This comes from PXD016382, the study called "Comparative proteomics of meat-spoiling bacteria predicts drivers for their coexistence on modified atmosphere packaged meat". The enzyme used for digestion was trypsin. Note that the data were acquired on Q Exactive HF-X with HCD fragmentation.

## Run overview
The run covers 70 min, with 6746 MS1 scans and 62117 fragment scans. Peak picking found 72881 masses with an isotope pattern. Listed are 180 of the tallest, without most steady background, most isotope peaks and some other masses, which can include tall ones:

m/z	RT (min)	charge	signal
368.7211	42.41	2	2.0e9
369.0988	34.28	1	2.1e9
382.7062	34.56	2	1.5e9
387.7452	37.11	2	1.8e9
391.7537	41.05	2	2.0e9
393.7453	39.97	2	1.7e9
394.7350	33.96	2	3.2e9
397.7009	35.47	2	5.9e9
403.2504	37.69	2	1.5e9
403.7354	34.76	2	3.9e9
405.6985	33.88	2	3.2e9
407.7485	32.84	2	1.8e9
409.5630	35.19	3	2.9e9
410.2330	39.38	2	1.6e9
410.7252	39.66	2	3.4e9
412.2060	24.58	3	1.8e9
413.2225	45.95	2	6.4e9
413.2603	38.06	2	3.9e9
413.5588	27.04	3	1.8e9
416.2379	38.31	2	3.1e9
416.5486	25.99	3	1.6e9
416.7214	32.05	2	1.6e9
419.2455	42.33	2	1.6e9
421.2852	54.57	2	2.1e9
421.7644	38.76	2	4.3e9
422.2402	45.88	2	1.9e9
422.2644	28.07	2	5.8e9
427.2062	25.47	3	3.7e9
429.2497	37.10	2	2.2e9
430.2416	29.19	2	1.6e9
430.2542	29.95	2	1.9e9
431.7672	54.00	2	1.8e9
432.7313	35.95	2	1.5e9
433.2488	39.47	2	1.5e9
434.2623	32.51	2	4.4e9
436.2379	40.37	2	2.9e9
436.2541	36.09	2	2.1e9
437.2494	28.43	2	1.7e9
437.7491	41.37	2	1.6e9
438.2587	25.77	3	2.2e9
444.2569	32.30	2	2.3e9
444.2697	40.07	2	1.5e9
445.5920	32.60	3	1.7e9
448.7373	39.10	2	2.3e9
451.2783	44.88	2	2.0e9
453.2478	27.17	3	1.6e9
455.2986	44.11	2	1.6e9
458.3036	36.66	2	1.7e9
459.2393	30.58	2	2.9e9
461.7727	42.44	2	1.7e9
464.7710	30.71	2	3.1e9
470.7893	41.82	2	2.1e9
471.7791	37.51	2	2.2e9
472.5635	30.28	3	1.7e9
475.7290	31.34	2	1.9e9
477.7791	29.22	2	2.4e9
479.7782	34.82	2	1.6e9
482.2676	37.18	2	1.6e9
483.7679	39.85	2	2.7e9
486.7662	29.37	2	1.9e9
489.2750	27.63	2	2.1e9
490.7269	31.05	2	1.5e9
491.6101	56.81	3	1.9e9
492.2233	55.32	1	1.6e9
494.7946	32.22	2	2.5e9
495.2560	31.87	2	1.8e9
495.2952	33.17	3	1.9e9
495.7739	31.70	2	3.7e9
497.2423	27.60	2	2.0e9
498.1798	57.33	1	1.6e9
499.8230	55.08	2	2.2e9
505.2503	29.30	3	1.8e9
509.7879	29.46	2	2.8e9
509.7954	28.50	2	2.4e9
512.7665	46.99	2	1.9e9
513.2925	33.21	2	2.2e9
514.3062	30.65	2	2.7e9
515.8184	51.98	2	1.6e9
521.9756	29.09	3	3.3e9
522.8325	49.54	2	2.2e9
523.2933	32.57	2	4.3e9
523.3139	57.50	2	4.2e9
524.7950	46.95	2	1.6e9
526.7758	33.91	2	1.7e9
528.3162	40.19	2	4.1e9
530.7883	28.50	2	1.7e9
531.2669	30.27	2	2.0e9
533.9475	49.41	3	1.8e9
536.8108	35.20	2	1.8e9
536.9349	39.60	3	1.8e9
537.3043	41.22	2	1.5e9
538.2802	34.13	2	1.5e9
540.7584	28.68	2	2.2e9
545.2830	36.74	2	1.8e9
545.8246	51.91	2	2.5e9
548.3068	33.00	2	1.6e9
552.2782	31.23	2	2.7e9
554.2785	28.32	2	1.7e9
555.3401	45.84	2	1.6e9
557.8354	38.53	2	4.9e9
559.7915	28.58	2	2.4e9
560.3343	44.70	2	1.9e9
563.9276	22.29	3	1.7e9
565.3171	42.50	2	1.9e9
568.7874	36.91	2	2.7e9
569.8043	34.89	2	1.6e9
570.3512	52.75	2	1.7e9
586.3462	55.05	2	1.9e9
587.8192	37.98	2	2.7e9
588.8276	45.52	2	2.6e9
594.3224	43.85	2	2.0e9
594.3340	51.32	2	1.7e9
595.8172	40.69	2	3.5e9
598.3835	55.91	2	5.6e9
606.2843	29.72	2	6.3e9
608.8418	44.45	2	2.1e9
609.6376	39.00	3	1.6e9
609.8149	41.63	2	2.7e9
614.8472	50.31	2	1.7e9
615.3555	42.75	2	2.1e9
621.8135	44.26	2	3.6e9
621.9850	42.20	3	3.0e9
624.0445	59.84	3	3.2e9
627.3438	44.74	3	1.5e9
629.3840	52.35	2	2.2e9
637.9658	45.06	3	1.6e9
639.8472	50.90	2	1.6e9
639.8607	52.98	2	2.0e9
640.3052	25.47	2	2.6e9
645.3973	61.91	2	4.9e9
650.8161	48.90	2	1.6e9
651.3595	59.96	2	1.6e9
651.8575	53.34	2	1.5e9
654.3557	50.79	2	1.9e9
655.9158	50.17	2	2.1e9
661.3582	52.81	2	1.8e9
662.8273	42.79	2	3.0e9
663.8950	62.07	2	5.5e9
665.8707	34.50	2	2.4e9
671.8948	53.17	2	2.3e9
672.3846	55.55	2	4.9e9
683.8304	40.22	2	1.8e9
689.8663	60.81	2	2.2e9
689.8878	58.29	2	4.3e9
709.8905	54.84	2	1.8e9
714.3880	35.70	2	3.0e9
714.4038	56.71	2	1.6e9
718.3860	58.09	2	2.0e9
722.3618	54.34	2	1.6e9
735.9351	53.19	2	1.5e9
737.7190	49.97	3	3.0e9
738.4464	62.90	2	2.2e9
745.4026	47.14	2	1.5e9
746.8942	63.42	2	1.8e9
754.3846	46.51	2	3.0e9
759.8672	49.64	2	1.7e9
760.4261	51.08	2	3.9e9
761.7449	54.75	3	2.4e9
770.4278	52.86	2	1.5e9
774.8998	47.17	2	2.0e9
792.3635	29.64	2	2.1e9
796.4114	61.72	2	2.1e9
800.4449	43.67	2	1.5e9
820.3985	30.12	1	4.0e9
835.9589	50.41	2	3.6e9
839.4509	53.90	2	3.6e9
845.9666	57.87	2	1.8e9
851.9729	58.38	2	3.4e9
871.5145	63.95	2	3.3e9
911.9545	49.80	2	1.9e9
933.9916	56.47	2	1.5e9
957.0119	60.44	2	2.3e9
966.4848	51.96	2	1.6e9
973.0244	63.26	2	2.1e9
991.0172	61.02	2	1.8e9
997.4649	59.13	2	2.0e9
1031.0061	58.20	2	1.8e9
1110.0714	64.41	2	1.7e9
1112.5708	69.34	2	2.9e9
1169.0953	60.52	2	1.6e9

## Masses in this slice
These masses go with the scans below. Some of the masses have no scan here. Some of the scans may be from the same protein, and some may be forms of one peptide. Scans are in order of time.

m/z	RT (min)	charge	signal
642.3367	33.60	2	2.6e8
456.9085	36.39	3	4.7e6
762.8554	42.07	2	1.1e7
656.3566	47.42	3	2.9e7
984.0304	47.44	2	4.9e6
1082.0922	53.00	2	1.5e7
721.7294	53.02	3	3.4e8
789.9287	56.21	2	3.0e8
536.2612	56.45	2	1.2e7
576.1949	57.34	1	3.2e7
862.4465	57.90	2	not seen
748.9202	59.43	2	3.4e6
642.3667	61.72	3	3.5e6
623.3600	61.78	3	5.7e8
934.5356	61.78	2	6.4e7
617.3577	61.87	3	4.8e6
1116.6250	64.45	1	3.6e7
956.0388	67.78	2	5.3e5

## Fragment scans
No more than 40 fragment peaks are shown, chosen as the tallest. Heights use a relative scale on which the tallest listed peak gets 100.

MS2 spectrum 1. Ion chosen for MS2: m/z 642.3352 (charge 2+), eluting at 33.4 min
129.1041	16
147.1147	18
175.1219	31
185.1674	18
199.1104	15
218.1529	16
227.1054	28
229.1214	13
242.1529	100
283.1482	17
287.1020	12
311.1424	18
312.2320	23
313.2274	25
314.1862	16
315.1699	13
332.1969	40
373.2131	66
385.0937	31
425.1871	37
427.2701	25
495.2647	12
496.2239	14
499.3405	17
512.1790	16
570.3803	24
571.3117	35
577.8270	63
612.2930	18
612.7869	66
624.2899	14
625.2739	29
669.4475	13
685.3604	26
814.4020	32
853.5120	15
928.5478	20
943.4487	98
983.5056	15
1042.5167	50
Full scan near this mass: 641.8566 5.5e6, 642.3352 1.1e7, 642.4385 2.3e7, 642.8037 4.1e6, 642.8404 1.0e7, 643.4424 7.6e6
Best hit: AGLVEENPTPEK
Confidence: 99%
Fragment assignments:
- y1-H2O, 129.1041
- y1, 147.1147
- b3, 242.1529
- y3, 373.2131
- y5, 571.3117
- y6, 685.3604
- y7, 814.4020
- y8, 943.4487
- y9, 1042.5167

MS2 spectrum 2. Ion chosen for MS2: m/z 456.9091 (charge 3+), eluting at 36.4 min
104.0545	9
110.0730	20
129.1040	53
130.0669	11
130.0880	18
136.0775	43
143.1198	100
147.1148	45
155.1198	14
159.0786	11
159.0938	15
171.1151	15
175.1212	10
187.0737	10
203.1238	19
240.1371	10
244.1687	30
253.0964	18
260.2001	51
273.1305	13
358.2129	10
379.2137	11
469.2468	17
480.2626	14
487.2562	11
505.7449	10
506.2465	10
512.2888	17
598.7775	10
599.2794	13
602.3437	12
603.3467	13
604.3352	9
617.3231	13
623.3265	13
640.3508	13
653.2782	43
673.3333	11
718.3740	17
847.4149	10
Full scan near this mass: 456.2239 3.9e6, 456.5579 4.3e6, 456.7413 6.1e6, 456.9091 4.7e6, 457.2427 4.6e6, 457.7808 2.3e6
Best hit: KQPDLNWENPK
Confidence: 99%
Fragment assignments:
- y1-H2O, 129.1040
- y1-NH3, 130.0880
- y1, 147.1148
- imm. W, 159.0938
- b2-NH3, 240.1371
- y2, 244.1687
- y3, 358.2129
- b4, 469.2468
- y4, 487.2562
- y5, 673.3333
Probable second peptide in the scan: GIGEYETHTGFR, charge 3, m/z 456.22; its peaks: b2 171.1151, y1 175.1212, y3 379.2137, y4 480.2626, y5 617.3231, y6 718.3740, y7 847.4149

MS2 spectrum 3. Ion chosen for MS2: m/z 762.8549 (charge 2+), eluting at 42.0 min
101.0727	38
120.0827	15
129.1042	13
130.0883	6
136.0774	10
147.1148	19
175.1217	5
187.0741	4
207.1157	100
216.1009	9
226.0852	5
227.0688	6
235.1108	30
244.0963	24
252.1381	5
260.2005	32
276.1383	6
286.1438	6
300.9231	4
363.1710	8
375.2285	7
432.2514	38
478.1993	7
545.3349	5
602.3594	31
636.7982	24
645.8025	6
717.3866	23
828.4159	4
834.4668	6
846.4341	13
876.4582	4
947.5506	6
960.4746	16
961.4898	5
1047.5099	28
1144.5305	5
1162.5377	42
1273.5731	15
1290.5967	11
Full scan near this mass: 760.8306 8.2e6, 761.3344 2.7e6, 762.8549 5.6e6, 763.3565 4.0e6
Best hit: SFQDSNEDGIGDLK
Confidence: 50%
Close rivals: SFQDSNEDGIGDIK 50%
These differ only by I and L, which have the same mass.
Fragment assignments for the first candidate:
- imm. Q, 101.0727
- imm. F, 120.0827
- y1-H2O, 129.1042
- y1-NH3, 130.0883
- y1, 147.1148
- a2, 207.1157
- int(QD-CO), 216.1009
- b2, 235.1108
- int(QD), 244.0963
- y2, 260.2005
- int(FQ), 276.1383
- int(DGI), 286.1438
- b3, 363.1710
- y3, 375.2285
- y4, 432.2514
- b4, 478.1993
- y5, 545.3349
- y6, 602.3594
- y12-H2O^2, 636.7982
- y12^2, 645.8025
- y7, 717.3866
- y8-H2O, 828.4159
- y8, 846.4341
- y9, 960.4746
- y10, 1047.5099
- y11-H2O, 1144.5305
- y11, 1162.5377
- y12-NH3, 1273.5731
- y12, 1290.5967

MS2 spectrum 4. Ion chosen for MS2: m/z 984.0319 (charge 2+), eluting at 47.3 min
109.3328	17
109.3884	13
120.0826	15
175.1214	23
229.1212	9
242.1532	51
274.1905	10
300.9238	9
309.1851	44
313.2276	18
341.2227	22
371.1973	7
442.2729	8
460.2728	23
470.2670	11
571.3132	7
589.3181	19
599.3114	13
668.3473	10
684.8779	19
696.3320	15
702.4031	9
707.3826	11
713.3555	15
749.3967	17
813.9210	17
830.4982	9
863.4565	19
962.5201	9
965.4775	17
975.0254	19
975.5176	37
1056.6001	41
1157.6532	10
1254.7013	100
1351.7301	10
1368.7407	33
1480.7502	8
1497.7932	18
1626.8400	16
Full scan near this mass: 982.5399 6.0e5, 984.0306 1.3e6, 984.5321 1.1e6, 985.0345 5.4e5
Relative to scan 1, the neutral mass is about 683.39 Da heavier. Shared peaks include scan 1's b3. Shifted by that mass: scan 1's y1 to 830.4982 (y6 here), y3 to 1056.6001 (y8 here), y5 to 1254.7013 (y10 here), y6 to 1368.7407 (y11 here), y7 to 1497.7932 (y12 here).
Best hit: AGLVEENPTPEKIEWVR
Confidence: 99%
Fragment assignments:
- y1, 175.1214
- int(VE), 229.1212
- b3, 242.1532
- y2, 274.1905
- a4, 313.2276
- b4, 341.2227
- a5, 442.2729
- y3, 460.2728
- b5, 470.2670
- a6, 571.3132
- y4, 589.3181
- b6, 599.3114
- y11^2, 684.8779
- b7-NH3, 696.3320
- y5, 702.4031
- b7, 713.3555
- y12^2, 749.3967
- y13^2, 813.9210
- y6, 830.4982
- y14^2, 863.4565
- parent-H2O^2, 975.0254
- parent-NH3^2, 975.5176
- y8, 1056.6001
- y9, 1157.6532
- y10, 1254.7013
- y11-NH3, 1351.7301
- y11, 1368.7407
- y12-NH3, 1480.7502
- y12, 1497.7932
- y13, 1626.8400

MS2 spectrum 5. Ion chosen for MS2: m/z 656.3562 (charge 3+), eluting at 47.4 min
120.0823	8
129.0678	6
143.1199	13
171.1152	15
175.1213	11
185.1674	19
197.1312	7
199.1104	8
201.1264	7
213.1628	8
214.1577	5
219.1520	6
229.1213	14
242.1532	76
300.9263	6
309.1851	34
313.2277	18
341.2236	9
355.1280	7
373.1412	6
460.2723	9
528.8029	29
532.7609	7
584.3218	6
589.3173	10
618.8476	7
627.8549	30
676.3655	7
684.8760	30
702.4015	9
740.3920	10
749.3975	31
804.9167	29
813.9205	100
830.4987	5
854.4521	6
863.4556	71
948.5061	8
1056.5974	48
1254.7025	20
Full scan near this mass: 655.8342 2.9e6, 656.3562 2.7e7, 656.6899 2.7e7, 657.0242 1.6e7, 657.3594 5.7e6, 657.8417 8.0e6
The same neutral mass as scan 4, in a different charge state and at about the same time. The peaks in common include that scan's y5, y6, y8, y10, y11^2, y12^2, y13^2 and y14^2.
Best hit: AGLVEENPTPEKIEWVR
Confidence: 99%
Fragment assignments:
- b2, 129.0678
- int(GL-CO), 143.1199
- int(GL), 171.1152
- y1, 175.1213
- int(LV-CO), 185.1674
- int(PT), 199.1104
- int(VE-CO), 201.1264
- int(LV), 213.1628
- a3, 214.1577
- int(VE), 229.1213
- b3, 242.1532
- a4, 313.2277
- b4, 341.2236
- int(EEN-H2O), 355.1280
- int(EEN), 373.1412
- y3, 460.2723
- y8^2, 528.8029
- y4, 589.3173
- y10-H2O^2, 618.8476
- y10^2, 627.8549
- y11-NH3^2, 676.3655
- y11^2, 684.8760
- y5, 702.4015
- y12-H2O^2, 740.3920
- y12^2, 749.3975
- y13-H2O^2, 804.9167
- y13^2, 813.9205
- y6, 830.4987
- y14-H2O^2, 854.4521
- y14^2, 863.4556
- y16^2, 948.5061
- y8, 1056.5974
- y10, 1254.7025

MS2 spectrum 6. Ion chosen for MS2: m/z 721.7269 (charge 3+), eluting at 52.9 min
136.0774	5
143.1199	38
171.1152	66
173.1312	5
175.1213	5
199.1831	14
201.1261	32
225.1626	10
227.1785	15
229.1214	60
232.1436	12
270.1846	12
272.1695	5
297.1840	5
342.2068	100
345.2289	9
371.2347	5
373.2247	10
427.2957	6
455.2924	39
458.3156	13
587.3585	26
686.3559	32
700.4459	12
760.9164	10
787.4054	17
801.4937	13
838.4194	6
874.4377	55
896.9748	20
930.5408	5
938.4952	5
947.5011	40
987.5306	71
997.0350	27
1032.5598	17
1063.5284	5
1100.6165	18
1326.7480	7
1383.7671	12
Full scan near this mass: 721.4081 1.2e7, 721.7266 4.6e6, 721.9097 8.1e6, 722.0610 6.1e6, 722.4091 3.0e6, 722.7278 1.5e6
Best hit: VAVTGQSHGPELGETIELLGR
Confidence: 99%
Fragment assignments:
- a2, 143.1199
- b2, 171.1152
- int(VT-CO), 173.1312
- y1, 175.1213
- int(LL-CO), 199.1831
- int(VT), 201.1261
- int(LL), 227.1785
- y2, 232.1436
- b3, 270.1846
- y3, 345.2289
- b4, 371.2347
- y4, 458.3156
- y5, 587.3585
- y6, 700.4459
- y14^2, 760.9164
- y7, 801.4937
- y17^2, 896.9748
- y8, 930.5408
- y18-H2O^2, 938.4952
- y18^2, 947.5011
- y19^2, 997.0350
- y20^2, 1032.5598
- b11, 1063.5284
- y12, 1326.7480
- y13, 1383.7671
Probable second peptide in the scan: DILIISTPTDTPR, charge 2, m/z 721.41; its peaks: b2 229.1214, b3 342.2068, y3 373.2247, b4 455.2924, y6 686.3559, y7 787.4054, y8 874.4377, y9 987.5306, y10 1100.6165

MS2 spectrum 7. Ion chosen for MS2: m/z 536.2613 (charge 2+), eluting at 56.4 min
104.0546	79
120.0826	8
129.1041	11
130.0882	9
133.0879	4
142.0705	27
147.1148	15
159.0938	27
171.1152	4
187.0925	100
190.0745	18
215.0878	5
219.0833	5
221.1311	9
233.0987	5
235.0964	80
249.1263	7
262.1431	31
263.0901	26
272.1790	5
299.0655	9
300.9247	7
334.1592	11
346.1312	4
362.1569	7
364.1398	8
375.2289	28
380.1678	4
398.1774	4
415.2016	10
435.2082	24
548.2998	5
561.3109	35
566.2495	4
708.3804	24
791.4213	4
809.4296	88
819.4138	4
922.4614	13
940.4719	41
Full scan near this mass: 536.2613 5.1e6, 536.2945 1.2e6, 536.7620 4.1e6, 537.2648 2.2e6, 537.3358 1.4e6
Best hit: MMTFWLDK
Confidence: 99%
Fragment assignments:
- imm. M, 104.0546
- imm. F, 120.0826
- y1-H2O, 129.1041
- y1-NH3, 130.0882
- y1, 147.1148
- imm. W, 159.0938
- int(MT-H2O), 215.0878
- int(TF-CO), 221.1311
- int(MT), 233.0987
- a2, 235.0964
- int(TF), 249.1263
- y2, 262.1431
- b2, 263.0901
- int(FW), 334.1592
- b3-H2O, 346.1312
- int(MTF-H2O), 362.1569
- b3, 364.1398
- y3, 375.2289
- int(MTF), 380.1678
- int(WLD), 415.2016
- int(TFW), 435.2082
- y4, 561.3109
- int(MTFW), 566.2495
- y5, 708.3804
- y6-H2O, 791.4213
- y6, 809.4296
- y7-H2O, 922.4614
- y7, 940.4719

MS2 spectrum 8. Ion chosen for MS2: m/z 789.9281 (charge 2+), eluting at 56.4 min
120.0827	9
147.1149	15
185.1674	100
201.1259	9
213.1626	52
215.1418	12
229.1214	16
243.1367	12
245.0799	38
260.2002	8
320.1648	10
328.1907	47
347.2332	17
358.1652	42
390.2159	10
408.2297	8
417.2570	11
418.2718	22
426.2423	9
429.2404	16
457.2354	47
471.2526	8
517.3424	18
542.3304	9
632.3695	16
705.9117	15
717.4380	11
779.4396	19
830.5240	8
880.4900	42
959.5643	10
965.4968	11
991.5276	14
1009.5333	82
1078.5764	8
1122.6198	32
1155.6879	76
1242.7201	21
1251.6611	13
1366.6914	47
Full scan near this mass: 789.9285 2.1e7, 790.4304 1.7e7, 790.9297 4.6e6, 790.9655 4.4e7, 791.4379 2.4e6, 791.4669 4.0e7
Best hit: VLDEIETFDVASIK
Confidence: 99%
Fragment assignments:
- imm. F, 120.0827
- y1, 147.1149
- a2, 185.1674
- int(SI), 201.1259
- b2, 213.1626
- int(EI-CO), 215.1418
- int(LD), 229.1214
- int(EI), 243.1367
- int(DE), 245.0799
- y2, 260.2002
- b3, 328.1907
- y3, 347.2332
- int(LDE), 358.1652
- y4, 418.2718
- a4, 429.2404
- b4, 457.2354
- int(LDEI), 471.2526
- y5, 517.3424
- y6, 632.3695
- y7, 779.4396
- y8, 880.4900
- y9-H2O, 991.5276
- y9, 1009.5333
- y10, 1122.6198
- y11, 1251.6611
- y12, 1366.6914

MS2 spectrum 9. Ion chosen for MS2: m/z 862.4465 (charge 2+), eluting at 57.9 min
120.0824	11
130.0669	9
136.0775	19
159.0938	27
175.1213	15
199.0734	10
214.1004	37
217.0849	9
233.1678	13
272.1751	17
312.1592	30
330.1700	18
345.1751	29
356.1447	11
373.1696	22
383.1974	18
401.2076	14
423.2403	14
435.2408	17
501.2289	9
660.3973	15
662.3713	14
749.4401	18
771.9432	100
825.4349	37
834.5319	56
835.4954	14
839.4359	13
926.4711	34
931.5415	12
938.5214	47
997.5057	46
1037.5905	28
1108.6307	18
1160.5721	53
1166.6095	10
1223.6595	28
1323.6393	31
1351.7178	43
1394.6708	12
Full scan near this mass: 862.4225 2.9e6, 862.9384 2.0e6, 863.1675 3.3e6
Best hit: WWQDAVIYQVYPR
Confidence: 99%
Fragment assignments:
- imm. Y, 136.0775
- imm. W, 159.0938
- y1, 175.1213
- y2, 272.1751
- a2, 345.1751
- b2, 373.1696
- y3, 435.2408
- b3, 501.2289
- y5, 662.3713
- y6, 825.4349
- y7, 938.5214
- y8, 1037.5905
- y9, 1108.6307
- y10, 1223.6595
- y11, 1351.7178
Probable second peptide in the scan: ESLAYYASSTLDTFR, charge 2, m/z 862.42; its peaks: b2 217.0849, b3 330.1700, b4 401.2076, y3 423.2403, y7 839.4359, y8 926.4711, y9 997.5057, y10 1160.5721, y11 1323.6393, y12 1394.6708

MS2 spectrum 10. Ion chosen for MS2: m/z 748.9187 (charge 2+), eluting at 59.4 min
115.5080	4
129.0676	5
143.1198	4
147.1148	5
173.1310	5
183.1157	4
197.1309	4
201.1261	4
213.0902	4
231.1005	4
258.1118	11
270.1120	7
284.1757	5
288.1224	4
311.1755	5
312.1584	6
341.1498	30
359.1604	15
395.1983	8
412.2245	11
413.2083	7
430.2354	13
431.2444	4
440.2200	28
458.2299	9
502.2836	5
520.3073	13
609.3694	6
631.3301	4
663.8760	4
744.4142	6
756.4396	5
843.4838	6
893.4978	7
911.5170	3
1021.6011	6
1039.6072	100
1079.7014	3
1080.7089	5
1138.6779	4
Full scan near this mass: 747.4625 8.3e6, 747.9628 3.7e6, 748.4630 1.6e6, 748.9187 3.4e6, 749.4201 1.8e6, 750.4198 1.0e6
Best hit: AGETVPVVLEAFHK
Confidence: 99%
Fragment assignments:
- b2, 129.0676
- y1, 147.1148
- int(TV-CO), 173.1310
- int(TV-H2O), 183.1157
- int(VP), 197.1309
- int(TV), 201.1261
- int(ET-H2O), 213.0902
- int(ET), 231.1005
- b3, 258.1118
- int(GET-H2O), 270.1120
- y2, 284.1757
- int(GET), 288.1224
- b4-H2O, 341.1498
- b4, 359.1604
- a5, 430.2354
- y3, 431.2444
- b5-H2O, 440.2200
- b5, 458.2299
- y4, 502.2836
- y9^2, 520.3073
- int(PVVLEA), 609.3694
- y5, 631.3301
- y6, 744.4142
- y7, 843.4838
- y9-H2O, 1021.6011
- y9, 1039.6072
- y10, 1138.6779

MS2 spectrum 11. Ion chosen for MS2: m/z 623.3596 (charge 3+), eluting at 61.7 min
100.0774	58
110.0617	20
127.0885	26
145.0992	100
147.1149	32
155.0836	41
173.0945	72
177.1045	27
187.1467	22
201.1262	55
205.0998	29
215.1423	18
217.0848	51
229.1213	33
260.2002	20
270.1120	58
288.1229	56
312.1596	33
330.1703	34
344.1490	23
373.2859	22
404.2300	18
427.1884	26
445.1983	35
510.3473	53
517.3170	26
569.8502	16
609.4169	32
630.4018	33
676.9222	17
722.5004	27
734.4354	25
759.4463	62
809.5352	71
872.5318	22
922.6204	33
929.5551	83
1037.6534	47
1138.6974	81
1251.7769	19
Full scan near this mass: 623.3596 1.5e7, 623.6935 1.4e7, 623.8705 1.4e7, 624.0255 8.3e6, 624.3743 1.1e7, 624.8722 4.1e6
Best hit: ATDLDTLTDLSLVHLIK
Confidence: 99%
Fragment assignments:
- a2, 145.0992
- y1, 147.1149
- b2-H2O, 155.0836
- b2, 173.0945
- y3^2, 187.1467
- int(LS), 201.1262
- int(TL), 215.1423
- int(TD), 217.0848
- int(DL), 229.1213
- y2, 260.2002
- b3-H2O, 270.1120
- b3, 288.1229
- int(TDL-H2O), 312.1596
- int(TDL), 330.1703
- int(DLD), 344.1490
- y3, 373.2859
- int(TDLD), 445.1983
- y4, 510.3473
- y10^2, 569.8502
- y5, 609.4169
- y12^2, 676.9222
- y6, 722.5004
- y13^2, 734.4354
- y7, 809.5352
- y8, 922.6204
- y9, 1037.6534
- y10, 1138.6974
- y11, 1251.7769
Probable second peptide in the scan: GFLGLELLQTR, charge 2, m/z 623.87; its peaks: b2 205.0998, y3 404.2300, y4 517.3170, y5 630.4018, y6 759.4463, y7 872.5318, y8 929.5551

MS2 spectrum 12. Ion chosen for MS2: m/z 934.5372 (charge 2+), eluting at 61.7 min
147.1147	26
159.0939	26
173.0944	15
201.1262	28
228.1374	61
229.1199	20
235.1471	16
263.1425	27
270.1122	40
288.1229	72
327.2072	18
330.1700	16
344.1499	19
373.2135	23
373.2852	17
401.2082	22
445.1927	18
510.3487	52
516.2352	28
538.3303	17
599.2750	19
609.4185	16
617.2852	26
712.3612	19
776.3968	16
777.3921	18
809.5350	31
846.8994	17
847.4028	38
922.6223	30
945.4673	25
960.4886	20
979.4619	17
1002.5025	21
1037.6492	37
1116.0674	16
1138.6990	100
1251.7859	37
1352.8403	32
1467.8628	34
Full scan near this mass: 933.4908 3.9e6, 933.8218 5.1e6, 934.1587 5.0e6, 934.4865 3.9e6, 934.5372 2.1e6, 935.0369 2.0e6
The same neutral mass as scan 11, in a different charge state and at about the same time. The peaks in common include scan 11's y3, y4, y5, y7, y8, y9, y10 and y11.
Best hit: ATDLDTLTDLSLVHLIK
Confidence: 99%
Fragment assignments:
- y1, 147.1147
- b2, 173.0944
- int(LS), 201.1262
- int(DL), 229.1199
- b3-H2O, 270.1122
- b3, 288.1229
- int(TDL), 330.1700
- int(DLD), 344.1499
- a4, 373.2135
- y3, 373.2852
- b4, 401.2082
- y4, 510.3487
- b5, 516.2352
- b6-H2O, 599.2750
- y5, 609.4185
- b6, 617.2852
- b7-H2O, 712.3612
- y7, 809.5350
- y8, 922.6223
- y9, 1037.6492
- y10, 1138.6990
- y11, 1251.7859
- y12, 1352.8403
- y13, 1467.8628

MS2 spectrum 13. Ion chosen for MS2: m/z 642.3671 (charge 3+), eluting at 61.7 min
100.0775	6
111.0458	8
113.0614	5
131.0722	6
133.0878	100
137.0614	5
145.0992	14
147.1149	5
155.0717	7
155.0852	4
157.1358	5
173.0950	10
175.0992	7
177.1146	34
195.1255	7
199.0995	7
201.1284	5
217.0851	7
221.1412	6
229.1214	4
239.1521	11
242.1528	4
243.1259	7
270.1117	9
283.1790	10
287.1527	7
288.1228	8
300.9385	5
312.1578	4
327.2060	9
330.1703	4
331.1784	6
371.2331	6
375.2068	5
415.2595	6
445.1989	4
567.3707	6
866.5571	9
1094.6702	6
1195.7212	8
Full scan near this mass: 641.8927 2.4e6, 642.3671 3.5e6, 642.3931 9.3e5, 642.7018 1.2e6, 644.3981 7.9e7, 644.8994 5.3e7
Best hit: ATDLDTLTDLSLVH[+57.0215]LIK
Confidence: 40%
Close rivals: anything else 60%
Fragment assignments:
- a2, 145.0992
- y1, 147.1149
- b2-H2O, 155.0852
- b2, 173.0950
- b3-H2O, 270.1117
- b3, 288.1228
- y4, 567.3707
- y7, 866.5571
- y9, 1094.6702
- y10, 1195.7212

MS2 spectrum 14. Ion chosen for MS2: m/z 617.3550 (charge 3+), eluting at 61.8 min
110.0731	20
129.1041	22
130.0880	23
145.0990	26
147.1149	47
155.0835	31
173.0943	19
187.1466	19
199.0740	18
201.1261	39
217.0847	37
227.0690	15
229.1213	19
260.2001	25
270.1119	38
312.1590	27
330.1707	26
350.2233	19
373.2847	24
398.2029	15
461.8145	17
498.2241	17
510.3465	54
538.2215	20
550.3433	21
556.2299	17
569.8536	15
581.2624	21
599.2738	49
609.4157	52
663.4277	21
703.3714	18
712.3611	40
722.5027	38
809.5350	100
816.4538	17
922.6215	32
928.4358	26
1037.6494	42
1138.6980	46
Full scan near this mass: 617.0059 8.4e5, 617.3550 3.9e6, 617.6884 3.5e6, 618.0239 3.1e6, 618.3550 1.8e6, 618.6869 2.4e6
Best hit: ATDLD[-18.0106]TLTDLSLVHLIK
Confidence: 40%
Close rivals: ATD[-18.0106]LDTLTDLSLVHLIK 30%; ATDLDT[-18.0106]LTDLSLVHLIK 15%; AT[-18.0106]DLDTLTDLSLVHLIK 5%
Too few site-determining ions to place the modification firmly.
Fragment assignments for the first candidate:
- imm. H, 110.0731
- y1-H2O, 129.1041
- y1-NH3, 130.0880
- a2, 145.0990
- y1, 147.1149
- b2-H2O, 155.0835
- b2, 173.0943
- y3^2, 187.1466
- int(D[-18.0106]T), 199.0740
- int(LS), 201.1261
- int(TD), 217.0847
- int(DL), 229.1213
- y2, 260.2001
- b3-H2O, 270.1119
- int(LD[-18.0106]T), 312.1590
- int(TDL), 330.1707
- int(LVH), 350.2233
- y3, 373.2847
- y8^2, 461.8145
- b5, 498.2241
- y4, 510.3465
- y10^2, 569.8536
- b6-H2O, 581.2624
- b6, 599.2738
- y5, 609.4157
- b7, 712.3611
- y6, 722.5027
- y7, 809.5350
- y8, 922.6215
- b9, 928.4358
- y9, 1037.6494
- y10, 1138.6980

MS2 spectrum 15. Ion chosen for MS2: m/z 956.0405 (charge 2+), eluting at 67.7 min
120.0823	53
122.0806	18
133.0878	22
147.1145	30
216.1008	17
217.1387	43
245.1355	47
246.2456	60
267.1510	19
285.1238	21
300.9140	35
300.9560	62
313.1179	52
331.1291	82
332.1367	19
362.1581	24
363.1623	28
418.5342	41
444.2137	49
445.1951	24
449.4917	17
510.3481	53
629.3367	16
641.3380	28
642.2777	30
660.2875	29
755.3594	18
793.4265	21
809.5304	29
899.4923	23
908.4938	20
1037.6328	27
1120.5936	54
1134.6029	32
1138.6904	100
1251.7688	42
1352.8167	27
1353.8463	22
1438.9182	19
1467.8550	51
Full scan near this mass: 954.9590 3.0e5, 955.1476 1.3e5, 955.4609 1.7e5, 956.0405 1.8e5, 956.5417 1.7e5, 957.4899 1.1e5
Relative to scan 12, this peptide measures about 43.01 Da heavier. Shared peaks include scan 12's y1, y4, y7, y9, y10, y11, y12 and y13. Shifted by that mass: scan 12's b2 to 216.1008, b3 to 331.1291, b4 to 444.2137, b6 to 660.2875.
Best hit: [+43.0058]-ATDLDTLTDLSLVHLIK
Confidence: 80%
Close rivals: anything else 20%
Fragment assignments:
- y1, 147.1145
- b2, 216.1008
- b3-H2O, 313.1179
- b3, 331.1291
- b4, 444.2137
- int(TDLD), 445.1951
- y4, 510.3481
- b6-H2O, 642.2777
- b6, 660.2875
- b7-H2O, 755.3594
- y7, 809.5304
- y9, 1037.6328
- y10, 1138.6904
- y11, 1251.7688
- y12, 1352.8167
- y13, 1467.8550

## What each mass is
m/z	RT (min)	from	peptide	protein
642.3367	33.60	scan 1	AGLVEENPTPEK	gltX
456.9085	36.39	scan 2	KQPDLNWENPK	Glucohydrolase (A0A7Z8D096)
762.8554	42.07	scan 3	SFQDSNEDGIGDLK (I or L uncertain)	Glucohydrolase (A0A7Z8D096)
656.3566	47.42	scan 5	AGLVEENPTPEKIEWVR	gltX
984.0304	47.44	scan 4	AGLVEENPTPEKIEWVR	gltX
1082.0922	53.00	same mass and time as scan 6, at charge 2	VAVTGQSHGPELGETIELLGR	gltX
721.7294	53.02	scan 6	VAVTGQSHGPELGETIELLGR	gltX
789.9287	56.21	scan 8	VLDEIETFDVASIK	gltX
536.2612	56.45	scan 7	MMTFWLDK	Glucohydrolase (A0A7Z8D096)
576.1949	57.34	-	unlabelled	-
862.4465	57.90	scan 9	WWQDAVIYQVYPR	Glucohydrolase (A0A7Z8D096)
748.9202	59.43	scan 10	AGETVPVVLEAFHK	gltX
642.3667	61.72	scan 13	ATDLDTLTDLSLVH[+57.0215]LIK (only a guess)	gltX, if the peptide is right
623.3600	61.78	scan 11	ATDLDTLTDLSLVHLIK	gltX
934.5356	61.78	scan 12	ATDLDTLTDLSLVHLIK	gltX
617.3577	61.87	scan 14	ATDLD[-18.0106]TLTDLSLVHLIK (site uncertain)	gltX
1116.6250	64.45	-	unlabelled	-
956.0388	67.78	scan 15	[+43.0058]-ATDLDTLTDLSLVHLIK (uncertain)	gltX, if the peptide is right

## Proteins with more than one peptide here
- Scans 1, 4, 5, 6, 8, 10, 11, 12 and 14: 6 peptides of Glutamate--tRNA ligase (gltX, A0A7Z8G574). These scans cover residues 333-366, 405-432 and 455-475 of its 490 residues. Scans 13 and 15 may belong here too.
- Scans 2, 3, 7 and 9: 4 peptides of Glucohydrolase (CKN69_04520, A0A7Z8D096). These scans cover residues 5-31, 161-171 and 179-186 of its 536 residues.